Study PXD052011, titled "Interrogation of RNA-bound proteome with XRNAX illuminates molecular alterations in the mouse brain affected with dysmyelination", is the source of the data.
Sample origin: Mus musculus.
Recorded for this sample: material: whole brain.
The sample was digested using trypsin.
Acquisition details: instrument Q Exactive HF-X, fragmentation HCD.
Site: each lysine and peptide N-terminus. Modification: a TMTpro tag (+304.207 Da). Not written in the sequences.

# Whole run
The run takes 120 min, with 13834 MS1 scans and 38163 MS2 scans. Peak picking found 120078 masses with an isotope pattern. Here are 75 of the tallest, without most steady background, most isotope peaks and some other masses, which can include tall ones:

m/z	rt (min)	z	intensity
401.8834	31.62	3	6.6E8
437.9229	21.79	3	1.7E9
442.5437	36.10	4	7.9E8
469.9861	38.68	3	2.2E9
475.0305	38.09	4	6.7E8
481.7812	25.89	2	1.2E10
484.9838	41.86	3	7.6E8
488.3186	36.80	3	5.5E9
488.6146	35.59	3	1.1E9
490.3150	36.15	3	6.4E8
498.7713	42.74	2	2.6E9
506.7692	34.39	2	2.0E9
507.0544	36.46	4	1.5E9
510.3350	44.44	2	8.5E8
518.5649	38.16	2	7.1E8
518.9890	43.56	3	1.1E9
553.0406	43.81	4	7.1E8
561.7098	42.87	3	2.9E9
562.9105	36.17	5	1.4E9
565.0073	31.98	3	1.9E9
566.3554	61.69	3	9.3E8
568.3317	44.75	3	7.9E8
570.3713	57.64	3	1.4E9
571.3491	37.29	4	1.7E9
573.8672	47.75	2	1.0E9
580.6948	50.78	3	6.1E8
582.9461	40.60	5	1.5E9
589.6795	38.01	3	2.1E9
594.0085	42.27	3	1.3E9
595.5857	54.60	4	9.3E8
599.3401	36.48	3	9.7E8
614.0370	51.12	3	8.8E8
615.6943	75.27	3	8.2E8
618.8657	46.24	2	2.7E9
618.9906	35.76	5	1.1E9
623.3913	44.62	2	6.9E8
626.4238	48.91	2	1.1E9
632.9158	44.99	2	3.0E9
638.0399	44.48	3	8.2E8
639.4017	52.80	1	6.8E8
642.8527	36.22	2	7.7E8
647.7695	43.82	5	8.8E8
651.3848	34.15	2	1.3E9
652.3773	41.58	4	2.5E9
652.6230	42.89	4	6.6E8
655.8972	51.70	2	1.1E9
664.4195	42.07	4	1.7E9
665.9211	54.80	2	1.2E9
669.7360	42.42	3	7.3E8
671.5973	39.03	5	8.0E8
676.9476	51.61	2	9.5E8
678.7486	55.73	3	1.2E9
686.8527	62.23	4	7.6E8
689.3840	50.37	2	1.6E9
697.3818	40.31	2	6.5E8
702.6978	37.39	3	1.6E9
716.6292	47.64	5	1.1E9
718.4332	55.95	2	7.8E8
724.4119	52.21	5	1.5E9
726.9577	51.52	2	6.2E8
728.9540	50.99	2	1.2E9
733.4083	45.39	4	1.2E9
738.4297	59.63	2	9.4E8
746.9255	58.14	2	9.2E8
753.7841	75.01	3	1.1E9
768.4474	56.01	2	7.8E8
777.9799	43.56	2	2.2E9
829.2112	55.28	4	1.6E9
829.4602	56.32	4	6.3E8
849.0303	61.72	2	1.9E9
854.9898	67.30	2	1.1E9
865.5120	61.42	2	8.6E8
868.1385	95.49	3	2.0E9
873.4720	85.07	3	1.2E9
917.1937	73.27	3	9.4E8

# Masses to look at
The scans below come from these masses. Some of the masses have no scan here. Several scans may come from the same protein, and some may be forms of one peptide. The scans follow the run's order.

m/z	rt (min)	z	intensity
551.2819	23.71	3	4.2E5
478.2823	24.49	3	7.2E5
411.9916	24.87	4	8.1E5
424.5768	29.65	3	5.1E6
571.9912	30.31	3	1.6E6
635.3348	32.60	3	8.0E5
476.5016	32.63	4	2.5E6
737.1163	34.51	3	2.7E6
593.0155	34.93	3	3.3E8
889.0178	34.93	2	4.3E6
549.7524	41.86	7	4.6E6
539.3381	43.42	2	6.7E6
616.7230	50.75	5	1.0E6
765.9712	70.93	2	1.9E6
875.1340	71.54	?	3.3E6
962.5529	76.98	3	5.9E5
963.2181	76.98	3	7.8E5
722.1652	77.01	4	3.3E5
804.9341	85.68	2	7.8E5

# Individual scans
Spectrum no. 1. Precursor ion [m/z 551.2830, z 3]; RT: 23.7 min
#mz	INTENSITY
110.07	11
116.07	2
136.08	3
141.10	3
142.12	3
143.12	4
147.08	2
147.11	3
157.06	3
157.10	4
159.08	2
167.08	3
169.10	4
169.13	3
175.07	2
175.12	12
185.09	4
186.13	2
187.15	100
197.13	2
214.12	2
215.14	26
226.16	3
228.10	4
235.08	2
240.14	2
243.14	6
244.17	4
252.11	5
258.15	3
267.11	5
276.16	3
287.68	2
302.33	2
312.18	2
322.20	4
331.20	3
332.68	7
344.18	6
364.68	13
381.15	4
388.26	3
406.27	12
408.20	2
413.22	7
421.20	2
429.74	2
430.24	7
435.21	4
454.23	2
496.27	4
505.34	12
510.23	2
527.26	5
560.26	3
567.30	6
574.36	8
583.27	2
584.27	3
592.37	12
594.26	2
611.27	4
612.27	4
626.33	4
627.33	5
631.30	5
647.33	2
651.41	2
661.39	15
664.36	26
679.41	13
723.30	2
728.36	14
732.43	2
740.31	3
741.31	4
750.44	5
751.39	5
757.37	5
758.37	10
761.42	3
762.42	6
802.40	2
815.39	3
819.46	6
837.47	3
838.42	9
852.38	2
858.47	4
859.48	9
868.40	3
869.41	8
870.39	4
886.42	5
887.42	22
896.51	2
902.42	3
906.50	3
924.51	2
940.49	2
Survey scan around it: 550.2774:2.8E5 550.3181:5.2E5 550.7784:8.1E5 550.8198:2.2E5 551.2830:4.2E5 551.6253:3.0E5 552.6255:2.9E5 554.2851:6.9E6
Possible peptides:
1. TVSSASSPAM(ox)THR (probable)
Assignments: {"664.36": "y6-64", "661.39": "b4-18", "728.36": "y6", "679.41": "b4", "364.68": "y6^2+", "505.34": "b2", "175.12": "y1", "406.27": "b1", "592.37": "b3", "110.07": "imm H", "838.42": "y8-64", "574.36": "b3-18", "332.68": "y6-64^2+", "567.30": "y5-64", "819.46": "b6-18", "750.44": "b5", "751.39": "y7-64", "631.30": "y5", "496.27": "y4-64", "560.26": "y4", "815.39": "y7", "902.42": "y8", "837.47": "b6", "906.50": "b7-18", "312.18": "y2", "408.20": "y7^2+", "732.43": "b5-18", "896.51": "a7", "924.51": "b7"}

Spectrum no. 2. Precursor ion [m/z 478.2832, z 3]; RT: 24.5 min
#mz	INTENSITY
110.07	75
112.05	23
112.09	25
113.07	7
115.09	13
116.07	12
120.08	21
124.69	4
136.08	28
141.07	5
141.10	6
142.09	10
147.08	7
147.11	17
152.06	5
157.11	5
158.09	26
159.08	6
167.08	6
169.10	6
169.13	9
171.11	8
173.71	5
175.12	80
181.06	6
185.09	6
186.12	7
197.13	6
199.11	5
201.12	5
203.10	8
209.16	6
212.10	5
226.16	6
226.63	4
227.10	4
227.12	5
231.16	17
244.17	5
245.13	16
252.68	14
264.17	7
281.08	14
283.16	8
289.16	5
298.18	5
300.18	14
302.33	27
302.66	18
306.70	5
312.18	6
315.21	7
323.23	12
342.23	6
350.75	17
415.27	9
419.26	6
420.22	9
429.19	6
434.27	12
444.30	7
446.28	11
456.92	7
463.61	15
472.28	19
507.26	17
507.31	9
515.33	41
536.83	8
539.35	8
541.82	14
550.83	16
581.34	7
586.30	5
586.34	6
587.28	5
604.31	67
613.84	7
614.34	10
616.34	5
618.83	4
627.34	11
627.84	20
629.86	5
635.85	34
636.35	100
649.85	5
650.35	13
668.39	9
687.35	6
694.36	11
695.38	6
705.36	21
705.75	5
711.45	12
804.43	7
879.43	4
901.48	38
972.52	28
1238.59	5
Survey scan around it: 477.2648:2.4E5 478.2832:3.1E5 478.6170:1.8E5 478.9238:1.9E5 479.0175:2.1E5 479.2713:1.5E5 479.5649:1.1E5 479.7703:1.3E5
Possible peptides:
1. RAPVTPSSASR (confident)
Assignments: {"175.12": "y1", "604.31": "y6", "515.33": "b2-17", "901.48": "y9", "972.52": "y10", "158.09": "y1-17", "112.09": "imm R-17", "705.36": "y7", "472.28": "precursor-18^3+", "302.66": "y6^2+", "231.16": "b1^2+", "507.26": "y5", "245.13": "y2-17", "550.83": "b8^2+", "541.82": "b8-18^2+", "711.45": "b4-17", "420.22": "y4", "415.27": "b5^2+", "507.31": "b7^2+", "804.43": "y8", "315.21": "b3^2+", "586.34": "b9^2+", "687.35": "y7-18", "306.70": "b3-17^2+", "586.30": "y6-18", "629.86": "b10^2+", "157.11": "y1-18", "298.18": "internal-PVT", "587.28": "y6-17"}

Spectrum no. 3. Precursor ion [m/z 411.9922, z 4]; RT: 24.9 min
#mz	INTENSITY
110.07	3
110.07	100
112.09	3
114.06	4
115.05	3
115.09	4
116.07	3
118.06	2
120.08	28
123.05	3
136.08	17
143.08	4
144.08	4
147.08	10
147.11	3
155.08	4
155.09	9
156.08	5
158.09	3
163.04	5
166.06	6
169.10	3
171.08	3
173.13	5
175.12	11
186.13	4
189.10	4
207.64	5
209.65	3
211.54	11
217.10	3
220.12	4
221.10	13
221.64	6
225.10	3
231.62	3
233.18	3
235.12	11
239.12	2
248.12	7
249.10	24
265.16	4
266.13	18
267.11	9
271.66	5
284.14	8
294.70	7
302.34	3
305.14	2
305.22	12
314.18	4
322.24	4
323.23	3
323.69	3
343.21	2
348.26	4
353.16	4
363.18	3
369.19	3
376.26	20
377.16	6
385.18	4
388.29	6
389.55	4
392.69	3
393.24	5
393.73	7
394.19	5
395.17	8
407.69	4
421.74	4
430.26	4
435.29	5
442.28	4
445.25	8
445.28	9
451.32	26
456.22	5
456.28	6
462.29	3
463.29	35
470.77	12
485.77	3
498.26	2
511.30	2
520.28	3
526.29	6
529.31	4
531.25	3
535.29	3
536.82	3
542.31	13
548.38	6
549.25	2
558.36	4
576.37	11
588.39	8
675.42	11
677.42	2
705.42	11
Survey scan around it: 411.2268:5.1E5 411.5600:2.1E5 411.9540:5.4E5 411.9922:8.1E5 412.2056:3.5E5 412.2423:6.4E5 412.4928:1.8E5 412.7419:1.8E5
Possible peptides:
1. ASLEHQSHK (confident)
Assignments: {"110.07": "imm H", "463.29": "b2", "451.32": "y1", "249.10": "internal-EH-18", "376.26": "b1", "266.13": "internal-HQ", "305.22": "whole tag", "470.77": "y5^2+", "675.42": "y3", "705.42": "b4", "576.37": "b3", "445.28": "b2-18", "267.11": "internal-EH", "588.39": "y2", "395.17": "internal-EHQ", "294.70": "y2^2+", "393.73": "y4-17^2+", "548.38": "a3", "377.16": "internal-EHQ-18", "526.29": "y6-18^2+", "393.24": "y4-18^2+", "435.29": "a2", "314.18": "y5^3+", "421.74": "b5^2+", "558.36": "b3-18", "348.26": "a1", "353.16": "internal-HQS", "485.77": "b6^2+", "225.10": "internal-SH", "535.29": "y6^2+", "520.28": "b7-18^2+", "239.12": "internal-EH-28", "677.42": "a4"}

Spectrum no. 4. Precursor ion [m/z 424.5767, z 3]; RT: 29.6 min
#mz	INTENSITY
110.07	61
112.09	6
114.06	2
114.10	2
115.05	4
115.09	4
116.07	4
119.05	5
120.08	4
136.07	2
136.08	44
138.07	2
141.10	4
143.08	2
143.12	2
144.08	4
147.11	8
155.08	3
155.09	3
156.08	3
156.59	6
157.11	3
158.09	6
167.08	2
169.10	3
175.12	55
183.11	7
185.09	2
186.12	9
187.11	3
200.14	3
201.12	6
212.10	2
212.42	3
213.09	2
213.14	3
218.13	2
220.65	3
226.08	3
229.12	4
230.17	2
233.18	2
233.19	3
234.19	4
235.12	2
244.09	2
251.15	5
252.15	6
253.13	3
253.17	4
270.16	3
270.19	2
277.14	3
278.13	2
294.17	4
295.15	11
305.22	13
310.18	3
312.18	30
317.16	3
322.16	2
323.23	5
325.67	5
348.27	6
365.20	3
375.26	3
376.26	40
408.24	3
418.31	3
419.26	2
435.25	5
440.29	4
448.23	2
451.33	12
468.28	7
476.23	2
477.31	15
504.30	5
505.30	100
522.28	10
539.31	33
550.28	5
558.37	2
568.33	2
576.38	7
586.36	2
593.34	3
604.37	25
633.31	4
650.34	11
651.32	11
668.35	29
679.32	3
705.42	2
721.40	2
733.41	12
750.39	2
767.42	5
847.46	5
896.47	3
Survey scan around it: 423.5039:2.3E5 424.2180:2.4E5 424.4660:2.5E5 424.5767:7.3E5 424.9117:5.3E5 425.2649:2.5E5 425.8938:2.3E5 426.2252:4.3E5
Possible peptides:
1. AEVENLHR (confident)
Assignments: {"505.30": "b2", "110.07": "imm H", "175.12": "y1", "539.31": "y4", "312.18": "y2", "668.35": "y5", "604.37": "b3", "477.31": "a2", "733.41": "b4", "295.15": "y2-17", "651.32": "y5-17", "650.34": "y5-18", "522.28": "y4-17", "576.38": "a3", "201.12": "internal-EV-28", "158.09": "y1-17", "156.59": "y2^2+", "112.09": "imm R-17", "847.46": "b5", "325.67": "y5-18^2+", "767.42": "y6", "251.15": "internal-LH", "294.17": "y2-18", "229.12": "internal-EV", "896.47": "y7", "270.16": "y4^2+", "226.08": "internal-EN-18", "365.20": "internal-NLH", "157.11": "y1-18", "408.24": "y3-17", "213.14": "y3^2+", "244.09": "internal-EN", "705.42": "a4", "750.39": "y6-17", "586.36": "b3-18"}

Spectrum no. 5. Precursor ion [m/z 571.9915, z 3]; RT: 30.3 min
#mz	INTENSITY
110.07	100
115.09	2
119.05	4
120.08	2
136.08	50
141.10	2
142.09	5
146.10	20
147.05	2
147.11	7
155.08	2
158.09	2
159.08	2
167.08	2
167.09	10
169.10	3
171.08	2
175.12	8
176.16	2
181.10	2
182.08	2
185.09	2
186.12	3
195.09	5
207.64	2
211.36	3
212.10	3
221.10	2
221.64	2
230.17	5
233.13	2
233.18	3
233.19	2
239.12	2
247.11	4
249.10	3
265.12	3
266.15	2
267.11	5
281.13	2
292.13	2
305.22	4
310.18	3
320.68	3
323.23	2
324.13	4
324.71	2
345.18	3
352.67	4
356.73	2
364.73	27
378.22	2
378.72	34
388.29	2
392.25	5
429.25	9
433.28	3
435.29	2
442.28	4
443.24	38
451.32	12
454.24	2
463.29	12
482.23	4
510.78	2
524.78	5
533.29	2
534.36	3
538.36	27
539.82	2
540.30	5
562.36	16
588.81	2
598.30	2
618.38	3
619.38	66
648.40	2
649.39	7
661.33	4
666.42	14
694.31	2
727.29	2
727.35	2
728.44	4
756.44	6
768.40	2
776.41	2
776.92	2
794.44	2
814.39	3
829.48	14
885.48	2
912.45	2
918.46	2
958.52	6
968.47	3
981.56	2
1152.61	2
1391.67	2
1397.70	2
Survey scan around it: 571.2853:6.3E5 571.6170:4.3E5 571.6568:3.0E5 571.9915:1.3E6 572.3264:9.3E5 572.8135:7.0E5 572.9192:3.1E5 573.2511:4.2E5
Possible peptides:
1. SAVGHEYQSK (confident)
Assignments: {"110.07": "imm H", "619.38": "b4", "136.08": "imm Y", "443.24": "b6^2+", "378.72": "b5^2+", "538.36": "y2", "562.36": "b3", "829.48": "y4", "666.42": "y3", "451.32": "y1", "463.29": "b2", "167.09": "internal-GH-28", "649.39": "y3-17", "958.52": "y5", "756.44": "b5", "524.78": "b7^2+", "195.09": "internal-GH", "267.11": "internal-HE", "392.25": "b1", "324.13": "internal-GHE", "305.22": "whole tag", "728.44": "a5", "534.36": "a3", "249.10": "internal-HE-18", "885.48": "b6", "292.13": "internal-YQ", "239.12": "internal-HE-28", "648.40": "y3-18", "435.29": "a2", "588.81": "b8^2+", "324.71": "y3-18^2+", "1152.61": "y7"}

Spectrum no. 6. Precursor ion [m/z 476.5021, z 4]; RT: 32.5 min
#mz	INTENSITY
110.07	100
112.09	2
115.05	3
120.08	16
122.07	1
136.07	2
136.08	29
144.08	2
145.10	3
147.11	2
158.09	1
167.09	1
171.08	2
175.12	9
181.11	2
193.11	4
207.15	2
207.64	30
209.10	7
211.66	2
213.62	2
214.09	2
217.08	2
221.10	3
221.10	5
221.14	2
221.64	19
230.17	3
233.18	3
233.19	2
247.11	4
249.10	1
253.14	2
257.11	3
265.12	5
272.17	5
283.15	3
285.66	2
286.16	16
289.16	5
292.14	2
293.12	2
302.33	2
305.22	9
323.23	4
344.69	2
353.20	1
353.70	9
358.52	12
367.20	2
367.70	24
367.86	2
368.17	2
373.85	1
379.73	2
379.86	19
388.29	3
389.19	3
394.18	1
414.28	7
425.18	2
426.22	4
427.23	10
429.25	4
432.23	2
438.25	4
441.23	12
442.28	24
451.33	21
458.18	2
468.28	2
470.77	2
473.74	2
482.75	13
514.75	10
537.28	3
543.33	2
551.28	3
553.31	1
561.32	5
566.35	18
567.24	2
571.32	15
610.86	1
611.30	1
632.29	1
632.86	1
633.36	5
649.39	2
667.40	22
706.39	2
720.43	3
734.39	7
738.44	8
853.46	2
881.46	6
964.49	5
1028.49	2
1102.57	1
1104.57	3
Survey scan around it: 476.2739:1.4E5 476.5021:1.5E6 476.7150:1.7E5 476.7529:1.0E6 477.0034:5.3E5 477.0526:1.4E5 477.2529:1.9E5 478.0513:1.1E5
Possible peptides:
1. HEYFM(ox)HATDK (confident)
Assignments: {"110.07": "imm H", "136.08": "imm Y", "442.28": "b1", "367.70": "b3^2+", "667.40": "y3", "451.33": "y1", "221.64": "b1^2+", "566.35": "y2", "286.16": "b2^2+", "120.08": "imm F", "571.32": "b2", "441.23": "b4^2+", "514.75": "b5^2+", "305.22": "whole tag", "738.44": "y4", "414.28": "a1", "209.10": "internal-HA", "734.39": "b3", "881.46": "b4", "964.49": "b5-64", "265.12": "internal-EY-28", "429.25": "y5-18^2+", "438.25": "y5^2+", "720.43": "y4-18", "389.19": "b6^3+", "1028.49": "b5", "181.11": "internal-HA-28", "543.33": "a2", "217.08": "internal-TD", "649.39": "y3-18", "425.18": "internal-HATD", "293.12": "internal-EY", "706.39": "a3", "432.23": "b4-18^2+", "853.46": "a4", "458.18": "internal-YFM(ox)", "553.31": "b2-18"}

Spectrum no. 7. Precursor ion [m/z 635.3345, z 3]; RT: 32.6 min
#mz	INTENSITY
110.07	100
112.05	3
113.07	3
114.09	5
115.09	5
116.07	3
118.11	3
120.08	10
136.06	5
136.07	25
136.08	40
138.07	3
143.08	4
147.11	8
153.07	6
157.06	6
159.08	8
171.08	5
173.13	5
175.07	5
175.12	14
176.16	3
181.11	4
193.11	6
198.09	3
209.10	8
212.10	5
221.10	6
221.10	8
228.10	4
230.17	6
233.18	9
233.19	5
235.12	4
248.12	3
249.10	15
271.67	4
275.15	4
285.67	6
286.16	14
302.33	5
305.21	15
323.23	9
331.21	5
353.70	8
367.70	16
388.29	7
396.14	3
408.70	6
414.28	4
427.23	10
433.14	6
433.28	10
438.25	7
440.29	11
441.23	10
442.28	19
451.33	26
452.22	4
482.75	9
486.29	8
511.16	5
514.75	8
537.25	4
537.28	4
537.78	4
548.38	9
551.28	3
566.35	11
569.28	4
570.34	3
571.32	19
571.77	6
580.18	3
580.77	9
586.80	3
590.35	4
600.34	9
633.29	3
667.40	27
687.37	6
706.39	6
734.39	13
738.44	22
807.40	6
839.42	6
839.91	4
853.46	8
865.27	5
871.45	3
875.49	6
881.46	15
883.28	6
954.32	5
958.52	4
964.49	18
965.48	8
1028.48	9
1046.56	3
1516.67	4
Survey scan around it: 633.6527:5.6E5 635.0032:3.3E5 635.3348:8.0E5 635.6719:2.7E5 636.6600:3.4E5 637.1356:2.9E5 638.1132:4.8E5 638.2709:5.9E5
Possible peptides:
1. HEYFM(ox)HATDK via the M+1 peak (confident)
Assignments: {"110.07": "imm H", "136.08": "imm Y", "667.40": "y3", "451.33": "y1", "738.44": "y4", "571.32": "b2", "442.28": "b1", "964.49": "b5-64", "367.70": "b3^2+", "881.46": "b4", "286.16": "b2^2+", "734.39": "b3", "566.35": "y2", "120.08": "imm F", "441.23": "b4^2+", "209.10": "internal-HA", "853.46": "a4", "514.75": "b5^2+", "438.25": "y5^2+", "706.39": "a3", "181.11": "internal-HA-28", "414.28": "a1"}

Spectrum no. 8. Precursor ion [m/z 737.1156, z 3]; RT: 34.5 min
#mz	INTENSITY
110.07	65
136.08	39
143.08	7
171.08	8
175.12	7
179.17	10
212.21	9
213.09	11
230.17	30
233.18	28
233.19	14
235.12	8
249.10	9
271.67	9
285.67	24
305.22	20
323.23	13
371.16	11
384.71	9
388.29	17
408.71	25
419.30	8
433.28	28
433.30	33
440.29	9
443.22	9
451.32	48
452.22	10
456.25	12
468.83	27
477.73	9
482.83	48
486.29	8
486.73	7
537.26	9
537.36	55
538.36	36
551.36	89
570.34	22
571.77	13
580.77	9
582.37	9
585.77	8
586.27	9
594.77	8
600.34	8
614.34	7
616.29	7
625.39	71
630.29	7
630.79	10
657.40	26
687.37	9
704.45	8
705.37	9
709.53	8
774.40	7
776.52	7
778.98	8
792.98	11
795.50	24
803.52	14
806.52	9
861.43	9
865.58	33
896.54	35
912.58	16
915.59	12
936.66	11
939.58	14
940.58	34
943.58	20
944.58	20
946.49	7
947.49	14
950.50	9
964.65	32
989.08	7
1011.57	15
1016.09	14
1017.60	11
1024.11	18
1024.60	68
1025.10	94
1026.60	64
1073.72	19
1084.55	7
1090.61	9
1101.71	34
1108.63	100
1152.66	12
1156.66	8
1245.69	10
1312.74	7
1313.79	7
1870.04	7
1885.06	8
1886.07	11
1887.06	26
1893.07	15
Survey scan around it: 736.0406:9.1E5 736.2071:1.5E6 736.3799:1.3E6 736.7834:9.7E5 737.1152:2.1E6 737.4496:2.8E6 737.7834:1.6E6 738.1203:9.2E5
Possible peptides:
1. KQVHPDTGISSK (confident)
Assignments: {"1108.63": "y8", "551.36": "b4^2+", "625.39": "y3", "110.07": "imm H", "451.32": "y1", "482.83": "b3^2+", "538.36": "y2", "896.54": "y6", "1101.71": "b4", "865.58": "b2", "433.30": "b2^2+", "964.65": "b3", "657.40": "b6^2+", "795.50": "y5", "305.22": "whole tag", "1073.72": "a4", "1011.57": "y7", "371.16": "internal-PDTG", "792.98": "b9^2+", "936.66": "a3", "1245.69": "y9", "1090.61": "y8-18", "709.53": "a1", "614.34": "y9-18^2+", "1313.79": "b6"}

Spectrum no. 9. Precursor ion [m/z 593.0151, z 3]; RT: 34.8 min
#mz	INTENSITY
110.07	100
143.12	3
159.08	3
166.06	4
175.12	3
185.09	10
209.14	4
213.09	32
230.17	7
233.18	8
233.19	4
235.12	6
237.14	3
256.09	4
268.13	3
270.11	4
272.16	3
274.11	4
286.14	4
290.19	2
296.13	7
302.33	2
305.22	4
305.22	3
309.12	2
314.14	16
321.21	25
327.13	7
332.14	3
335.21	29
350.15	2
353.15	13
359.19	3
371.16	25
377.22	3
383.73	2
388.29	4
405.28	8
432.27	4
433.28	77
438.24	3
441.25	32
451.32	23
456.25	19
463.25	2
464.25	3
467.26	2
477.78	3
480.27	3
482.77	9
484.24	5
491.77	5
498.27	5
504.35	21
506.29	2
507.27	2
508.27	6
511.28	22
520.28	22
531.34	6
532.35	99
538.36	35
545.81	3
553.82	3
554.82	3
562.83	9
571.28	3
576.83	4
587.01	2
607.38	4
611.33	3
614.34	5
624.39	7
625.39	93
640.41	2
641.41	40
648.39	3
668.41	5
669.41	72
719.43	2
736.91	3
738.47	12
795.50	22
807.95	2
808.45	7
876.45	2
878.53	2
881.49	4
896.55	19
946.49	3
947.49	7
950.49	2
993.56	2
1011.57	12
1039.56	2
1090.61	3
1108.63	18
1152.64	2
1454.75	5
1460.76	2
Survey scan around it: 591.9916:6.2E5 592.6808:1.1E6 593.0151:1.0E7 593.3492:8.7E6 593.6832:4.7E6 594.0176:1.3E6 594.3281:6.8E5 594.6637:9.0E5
Against scan 8, the neutral mass is about 432.30 Da lighter. Recurring here: that scan's y1, y2, y3, y5, y6, y7 and y8. Shifted by that mass, divided by the ion's charge: scan 8's b2 to 433.28 (b1 here), b3 to 532.35 (b2 here), b4 to 669.41 (b3 here), b4^2+ to 335.21 (b3^2+ here), b6 to 881.49 (b5 here).
Possible peptides:
1. QVHPDTGISSK (confident)
Assignments: {"110.07": "imm H", "532.35": "b2", "625.39": "y3", "433.28": "b1", "669.41": "b3", "641.41": "a3", "538.36": "y2", "441.25": "b5^2+", "213.09": "internal-PD", "335.21": "b3^2+", "371.16": "internal-PDTG", "451.32": "y1", "511.28": "b7-18^2+", "795.50": "y5", "520.28": "b7^2+", "504.35": "a2", "896.55": "y6", "1108.63": "y8", "314.14": "internal-PDT", "738.47": "y4", "1011.57": "y7", "185.09": "internal-PD-28", "482.77": "b6-18^2+", "405.28": "a1", "296.13": "internal-PDT-18", "235.12": "internal-HP", "491.77": "b6^2+", "614.34": "y9-18^2+", "484.24": "internal-PDTGI", "576.83": "b8^2+", "209.14": "internal-VH-28", "256.09": "internal-DTG-18", "274.11": "internal-DTG", "607.38": "y3-18", "881.49": "b5", "305.22": "whole tag", "554.82": "y8^2+", "272.16": "internal-TGI", "359.19": "internal-TGIS", "571.28": "internal-PDTGIS", "545.81": "y8-18^2+", "159.08": "internal-TG", "611.33": "b9-18^2+", "237.14": "internal-VH", "1090.61": "y8-18", "1039.56": "b7", "878.53": "y6-18", "350.15": "internal-HPD", "1152.64": "b8", "993.56": "y7-18", "506.29": "y7^2+", "587.01": "precursor-18^3+", "383.73": "b4^2+"}

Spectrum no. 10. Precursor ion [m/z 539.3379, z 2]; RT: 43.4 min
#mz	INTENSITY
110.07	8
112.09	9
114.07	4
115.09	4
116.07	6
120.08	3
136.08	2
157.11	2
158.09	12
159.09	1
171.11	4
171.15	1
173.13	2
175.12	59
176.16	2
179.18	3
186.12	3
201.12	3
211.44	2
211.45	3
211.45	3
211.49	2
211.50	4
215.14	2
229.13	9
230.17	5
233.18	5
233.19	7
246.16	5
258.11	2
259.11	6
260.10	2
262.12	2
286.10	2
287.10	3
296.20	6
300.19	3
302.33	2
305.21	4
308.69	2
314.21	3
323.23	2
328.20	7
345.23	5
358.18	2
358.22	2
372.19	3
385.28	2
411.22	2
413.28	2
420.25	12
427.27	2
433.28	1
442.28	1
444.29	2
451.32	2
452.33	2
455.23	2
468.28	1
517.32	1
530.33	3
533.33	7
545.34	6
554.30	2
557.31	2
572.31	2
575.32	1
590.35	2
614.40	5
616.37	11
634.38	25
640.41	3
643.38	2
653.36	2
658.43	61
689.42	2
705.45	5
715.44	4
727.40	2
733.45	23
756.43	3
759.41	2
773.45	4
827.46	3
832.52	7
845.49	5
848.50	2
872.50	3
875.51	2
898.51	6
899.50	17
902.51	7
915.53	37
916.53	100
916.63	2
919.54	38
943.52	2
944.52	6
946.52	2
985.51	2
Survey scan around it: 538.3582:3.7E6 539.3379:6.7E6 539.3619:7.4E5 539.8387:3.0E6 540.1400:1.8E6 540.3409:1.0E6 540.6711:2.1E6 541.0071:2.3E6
Possible peptides:
1. DITVVAR (confident)
Assignments: {"658.43": "y6", "175.12": "y1", "634.38": "b3", "733.45": "b4", "158.09": "y1-17", "420.25": "b1", "616.37": "b3-18", "112.09": "imm R-17", "229.13": "y2-17", "533.33": "b2", "328.20": "y3-17", "832.52": "b5", "296.20": "internal-ITV-18", "545.34": "y5", "246.16": "y2", "345.23": "y3", "705.45": "a4", "715.44": "b4-18", "305.21": "whole tag", "640.41": "y6-18", "300.19": "internal-TVV", "314.21": "internal-ITV", "530.33": "precursor-18^2+", "444.29": "y4", "413.28": "internal-ITVV", "157.11": "y1-18", "427.27": "y4-17"}

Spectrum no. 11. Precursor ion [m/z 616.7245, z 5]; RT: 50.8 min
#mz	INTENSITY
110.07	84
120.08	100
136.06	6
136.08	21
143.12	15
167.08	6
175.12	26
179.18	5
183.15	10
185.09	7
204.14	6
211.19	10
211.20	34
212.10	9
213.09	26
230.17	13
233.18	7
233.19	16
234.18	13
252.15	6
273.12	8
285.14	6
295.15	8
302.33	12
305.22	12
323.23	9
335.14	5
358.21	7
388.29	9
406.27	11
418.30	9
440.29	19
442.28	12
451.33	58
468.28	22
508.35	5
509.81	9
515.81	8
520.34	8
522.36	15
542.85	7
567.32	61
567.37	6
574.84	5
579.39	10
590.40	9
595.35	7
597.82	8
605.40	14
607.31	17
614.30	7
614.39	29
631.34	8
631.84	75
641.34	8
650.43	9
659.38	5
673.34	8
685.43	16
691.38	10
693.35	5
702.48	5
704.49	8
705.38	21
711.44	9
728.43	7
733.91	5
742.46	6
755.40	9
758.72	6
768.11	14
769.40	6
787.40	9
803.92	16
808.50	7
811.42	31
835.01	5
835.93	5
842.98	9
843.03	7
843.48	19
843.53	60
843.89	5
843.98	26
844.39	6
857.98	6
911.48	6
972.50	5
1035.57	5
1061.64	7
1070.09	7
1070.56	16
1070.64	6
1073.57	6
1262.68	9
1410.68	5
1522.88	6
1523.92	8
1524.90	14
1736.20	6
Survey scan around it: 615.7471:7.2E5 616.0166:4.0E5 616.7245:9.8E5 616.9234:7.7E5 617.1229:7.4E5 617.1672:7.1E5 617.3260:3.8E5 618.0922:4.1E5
Possible peptides:
1. LRFPAEDEFPDLSSHNNHM(ox)AK (confident)
Assignments: {"120.08": "imm F", "110.07": "imm H", "631.84": "b8^2+", "567.32": "b7^2+", "451.33": "y1", "811.42": "b11^2+", "705.38": "b9^2+", "803.92": "y12-64^2+", "522.36": "y2", "605.40": "y3-64", "787.40": "y11^2+", "1262.68": "b8", "755.40": "y11-64^2+", "509.81": "b6^2+", "418.30": "b1", "673.34": "y9^2+", "641.34": "y9-64^2+", "742.46": "y4-64", "911.48": "b13^2+", "758.72": "b17^3+", "835.93": "y12^2+"}

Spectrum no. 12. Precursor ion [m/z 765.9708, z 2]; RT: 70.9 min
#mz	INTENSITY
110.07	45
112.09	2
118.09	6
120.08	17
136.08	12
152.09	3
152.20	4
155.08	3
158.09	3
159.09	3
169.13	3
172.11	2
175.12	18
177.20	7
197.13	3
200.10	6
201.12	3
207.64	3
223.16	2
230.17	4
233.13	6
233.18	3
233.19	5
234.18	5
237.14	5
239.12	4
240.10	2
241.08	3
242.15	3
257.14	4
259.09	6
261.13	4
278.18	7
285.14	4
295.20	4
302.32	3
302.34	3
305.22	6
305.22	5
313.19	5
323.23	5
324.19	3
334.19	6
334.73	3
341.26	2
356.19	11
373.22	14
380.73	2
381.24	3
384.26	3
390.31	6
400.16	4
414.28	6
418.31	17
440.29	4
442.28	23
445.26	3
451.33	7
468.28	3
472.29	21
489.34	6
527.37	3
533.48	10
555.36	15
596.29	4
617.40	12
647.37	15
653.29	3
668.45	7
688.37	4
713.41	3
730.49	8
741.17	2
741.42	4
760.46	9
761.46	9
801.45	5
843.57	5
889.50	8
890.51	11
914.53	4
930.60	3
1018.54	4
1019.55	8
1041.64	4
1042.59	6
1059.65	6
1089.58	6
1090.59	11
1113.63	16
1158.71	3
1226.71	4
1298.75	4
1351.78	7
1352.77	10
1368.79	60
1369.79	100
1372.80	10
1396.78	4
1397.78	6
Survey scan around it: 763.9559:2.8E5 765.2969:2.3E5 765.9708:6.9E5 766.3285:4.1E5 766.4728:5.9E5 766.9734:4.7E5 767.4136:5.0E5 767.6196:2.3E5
Possible peptides:
1. LAQLLSEVPTR (confident)
Assignments: {"472.29": "y4", "175.12": "y1", "418.31": "b1", "1113.63": "y10", "373.22": "y3", "617.40": "b3", "356.19": "y3-17", "730.49": "b4", "1059.65": "b7", "1042.59": "y9", "390.31": "a1", "489.34": "b2", "305.22": "whole tag", "843.57": "b5", "313.19": "internal-AQL", "801.45": "y7", "914.53": "y8", "1041.64": "b7-18", "688.37": "y6", "930.60": "b6", "158.09": "y1-17", "1158.71": "b8", "112.09": "imm R-17"}

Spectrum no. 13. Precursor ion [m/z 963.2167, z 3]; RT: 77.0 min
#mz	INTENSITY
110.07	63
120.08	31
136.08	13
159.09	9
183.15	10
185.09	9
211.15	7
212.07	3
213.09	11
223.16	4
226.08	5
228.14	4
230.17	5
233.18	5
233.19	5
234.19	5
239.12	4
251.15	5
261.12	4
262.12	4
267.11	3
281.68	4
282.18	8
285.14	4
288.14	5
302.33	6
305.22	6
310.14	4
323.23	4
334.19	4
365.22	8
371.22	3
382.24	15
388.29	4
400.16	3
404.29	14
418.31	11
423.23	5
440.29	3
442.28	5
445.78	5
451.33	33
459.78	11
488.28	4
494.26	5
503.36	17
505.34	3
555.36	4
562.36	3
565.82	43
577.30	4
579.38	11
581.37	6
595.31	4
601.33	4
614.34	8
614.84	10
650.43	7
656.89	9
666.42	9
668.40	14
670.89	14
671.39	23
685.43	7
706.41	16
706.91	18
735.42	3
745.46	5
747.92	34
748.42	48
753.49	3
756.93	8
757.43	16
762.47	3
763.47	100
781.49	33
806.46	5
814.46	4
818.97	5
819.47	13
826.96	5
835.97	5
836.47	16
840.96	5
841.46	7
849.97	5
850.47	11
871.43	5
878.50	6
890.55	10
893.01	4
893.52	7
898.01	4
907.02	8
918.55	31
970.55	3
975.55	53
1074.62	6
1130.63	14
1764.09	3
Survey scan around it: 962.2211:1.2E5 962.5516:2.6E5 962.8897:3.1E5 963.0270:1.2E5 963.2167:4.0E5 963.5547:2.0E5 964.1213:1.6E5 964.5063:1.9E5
Possible peptides:
1. LYSLHPDPIATWLVPDPSQK via the M+2 peak (confident)
Assignments: {"763.47": "y4", "110.07": "imm H", "975.55": "y6", "748.42": "b11-18^2+ iso1", "565.82": "b7^2+", "747.92": "b11-18^2+", "781.49": "b4", "451.33": "y1", "918.55": "b5", "671.39": "b9^2+ iso1", "706.91": "b10^2+ iso1", "757.43": "b11^2+ iso1", "706.41": "b10^2+", "382.24": "y4^2+", "1130.63": "b7", "670.89": "b9^2+", "668.40": "b3", "136.08": "imm Y", "579.38": "y2", "459.78": "b5^2+", "418.31": "b1", "213.09": "internal-PD", "850.47": "b12^2+ iso1", "890.55": "a5", "183.15": "internal-PI-28", "614.84": "b8^2+ iso1", "666.42": "y3", "159.09": "imm W", "185.09": "internal-PS", "614.34": "b8^2+", "282.18": "internal-PIA", "756.93": "b11^2+", "841.46": "b12-18^2+ iso1", "211.15": "internal-PI", "581.37": "b2", "878.50": "y5", "1074.62": "y7", "423.23": "internal-PDPI", "840.96": "b12-18^2+", "745.46": "y4-18", "288.14": "internal-TW", "494.26": "internal-PDPIA", "251.15": "internal-LH", "849.97": "b12^2+", "488.28": "y6^2+", "595.31": "internal-PDPIAT", "223.16": "internal-LH-28", "281.68": "y2-17^2+", "310.14": "internal-PDP", "562.36": "y2-17", "753.49": "a4"}

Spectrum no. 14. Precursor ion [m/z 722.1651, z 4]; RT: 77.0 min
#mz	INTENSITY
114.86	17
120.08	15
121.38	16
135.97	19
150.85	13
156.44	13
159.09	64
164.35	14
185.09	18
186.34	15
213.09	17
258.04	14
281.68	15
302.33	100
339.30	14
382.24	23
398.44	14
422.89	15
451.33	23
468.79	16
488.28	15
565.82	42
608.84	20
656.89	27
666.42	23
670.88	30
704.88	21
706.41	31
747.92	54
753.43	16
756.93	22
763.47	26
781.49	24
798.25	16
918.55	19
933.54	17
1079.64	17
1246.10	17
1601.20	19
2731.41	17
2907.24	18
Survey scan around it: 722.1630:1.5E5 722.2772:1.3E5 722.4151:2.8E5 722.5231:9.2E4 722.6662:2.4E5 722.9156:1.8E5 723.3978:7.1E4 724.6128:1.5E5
Possible peptides:
1. LYSLHPDPIATWLVPDPSQK (confident)
Assignments: {"159.09": "imm W", "747.92": "b11-18^2+", "565.82": "b7^2+", "706.41": "b10^2+", "670.88": "b9^2+", "763.47": "y4", "781.49": "b4", "666.42": "y3", "382.24": "y4^2+", "451.33": "y1", "756.93": "b11^2+", "918.55": "b5", "185.09": "internal-PS", "213.09": "internal-PD", "281.68": "y2-17^2+", "488.28": "y6^2+"}

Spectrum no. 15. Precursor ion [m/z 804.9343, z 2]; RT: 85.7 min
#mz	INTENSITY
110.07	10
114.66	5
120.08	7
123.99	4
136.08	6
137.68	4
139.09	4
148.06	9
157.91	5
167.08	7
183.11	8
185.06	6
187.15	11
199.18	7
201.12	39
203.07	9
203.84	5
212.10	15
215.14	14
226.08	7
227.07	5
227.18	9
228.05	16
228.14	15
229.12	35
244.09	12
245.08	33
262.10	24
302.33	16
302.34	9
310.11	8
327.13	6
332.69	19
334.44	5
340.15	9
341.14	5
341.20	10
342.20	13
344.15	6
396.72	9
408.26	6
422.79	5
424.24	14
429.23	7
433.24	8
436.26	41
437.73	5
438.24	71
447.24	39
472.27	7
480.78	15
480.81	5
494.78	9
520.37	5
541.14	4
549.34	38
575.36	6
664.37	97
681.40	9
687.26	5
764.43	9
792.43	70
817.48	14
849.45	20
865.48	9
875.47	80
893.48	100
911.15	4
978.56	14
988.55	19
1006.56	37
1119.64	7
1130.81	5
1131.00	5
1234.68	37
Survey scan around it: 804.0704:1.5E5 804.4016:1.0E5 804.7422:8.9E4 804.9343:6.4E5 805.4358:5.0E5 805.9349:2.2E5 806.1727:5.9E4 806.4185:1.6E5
Possible peptides:
1. MLDQTLLDLNE (confident)
Assignments: {"893.48": "b5", "664.37": "b3", "875.47": "b5-18", "792.43": "b4", "436.26": "b1", "201.12": "internal-LD-28", "549.34": "b2", "1006.56": "b6", "1234.68": "b8", "229.12": "internal-LD", "245.08": "y2-17", "262.10": "y2", "988.55": "b6-18", "228.14": "internal-LN", "978.56": "a6", "215.14": "internal-TL", "342.20": "internal-LLD", "244.09": "y2-18", "187.15": "internal-TL-28", "227.18": "internal-LL", "764.43": "a4", "148.06": "y1", "865.48": "a5", "1119.64": "b7", "199.18": "internal-LL-28", "408.26": "a1"}

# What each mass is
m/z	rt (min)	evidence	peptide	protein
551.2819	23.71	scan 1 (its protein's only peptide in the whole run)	TVSSASSPAM(ox)THR	Slc4a4 (rests on one peptide)
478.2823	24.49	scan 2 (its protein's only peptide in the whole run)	RAPVTPSSASR	Dip2c (rests on one peptide)
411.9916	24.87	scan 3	ASLEHQSHK	Spp1
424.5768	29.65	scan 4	AEVENLHR	Mog
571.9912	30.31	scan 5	SAVGHEYQSK	Cttn
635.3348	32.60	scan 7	HEYFM(ox)HATDK via the M+1 peak	Dag1
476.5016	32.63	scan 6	HEYFM(ox)HATDK	Dag1
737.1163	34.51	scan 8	KQVHPDTGISSK	H2bc4 (or a close relative)
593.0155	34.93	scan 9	QVHPDTGISSK	H2bc4 (or a close relative)
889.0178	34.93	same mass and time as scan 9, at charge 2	QVHPDTGISSK	H2bc4 (or a close relative)
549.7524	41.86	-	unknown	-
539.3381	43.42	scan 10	DITVVAR	Tmeff1
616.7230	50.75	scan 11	LRFPAEDEFPDLSSHNNHM(ox)AK	Ckb
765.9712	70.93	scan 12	LAQLLSEVPTR	Kiaa1549
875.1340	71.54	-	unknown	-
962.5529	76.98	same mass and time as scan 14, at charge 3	LYSLHPDPIATWLVPDPSQK	Spp1
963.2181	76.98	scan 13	LYSLHPDPIATWLVPDPSQK via the M+2 peak	Spp1
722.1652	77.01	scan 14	LYSLHPDPIATWLVPDPSQK	Spp1
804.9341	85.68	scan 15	MLDQTLLDLNE	Tpm3 (or a close relative)

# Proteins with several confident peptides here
- Scans 3, 13 and 14: 2 peptides of Osteopontin (Spp1, P10923). These scans cover residues 31-50 and 249-257 of its 294 residues.
- Scans 8 and 9: 2 peptides of Histone H2B type 1-C/E/G (H2bc4, Q6ZWY9). These scans cover residues 47-58 of its 126 residues. Each could also come from a close relative.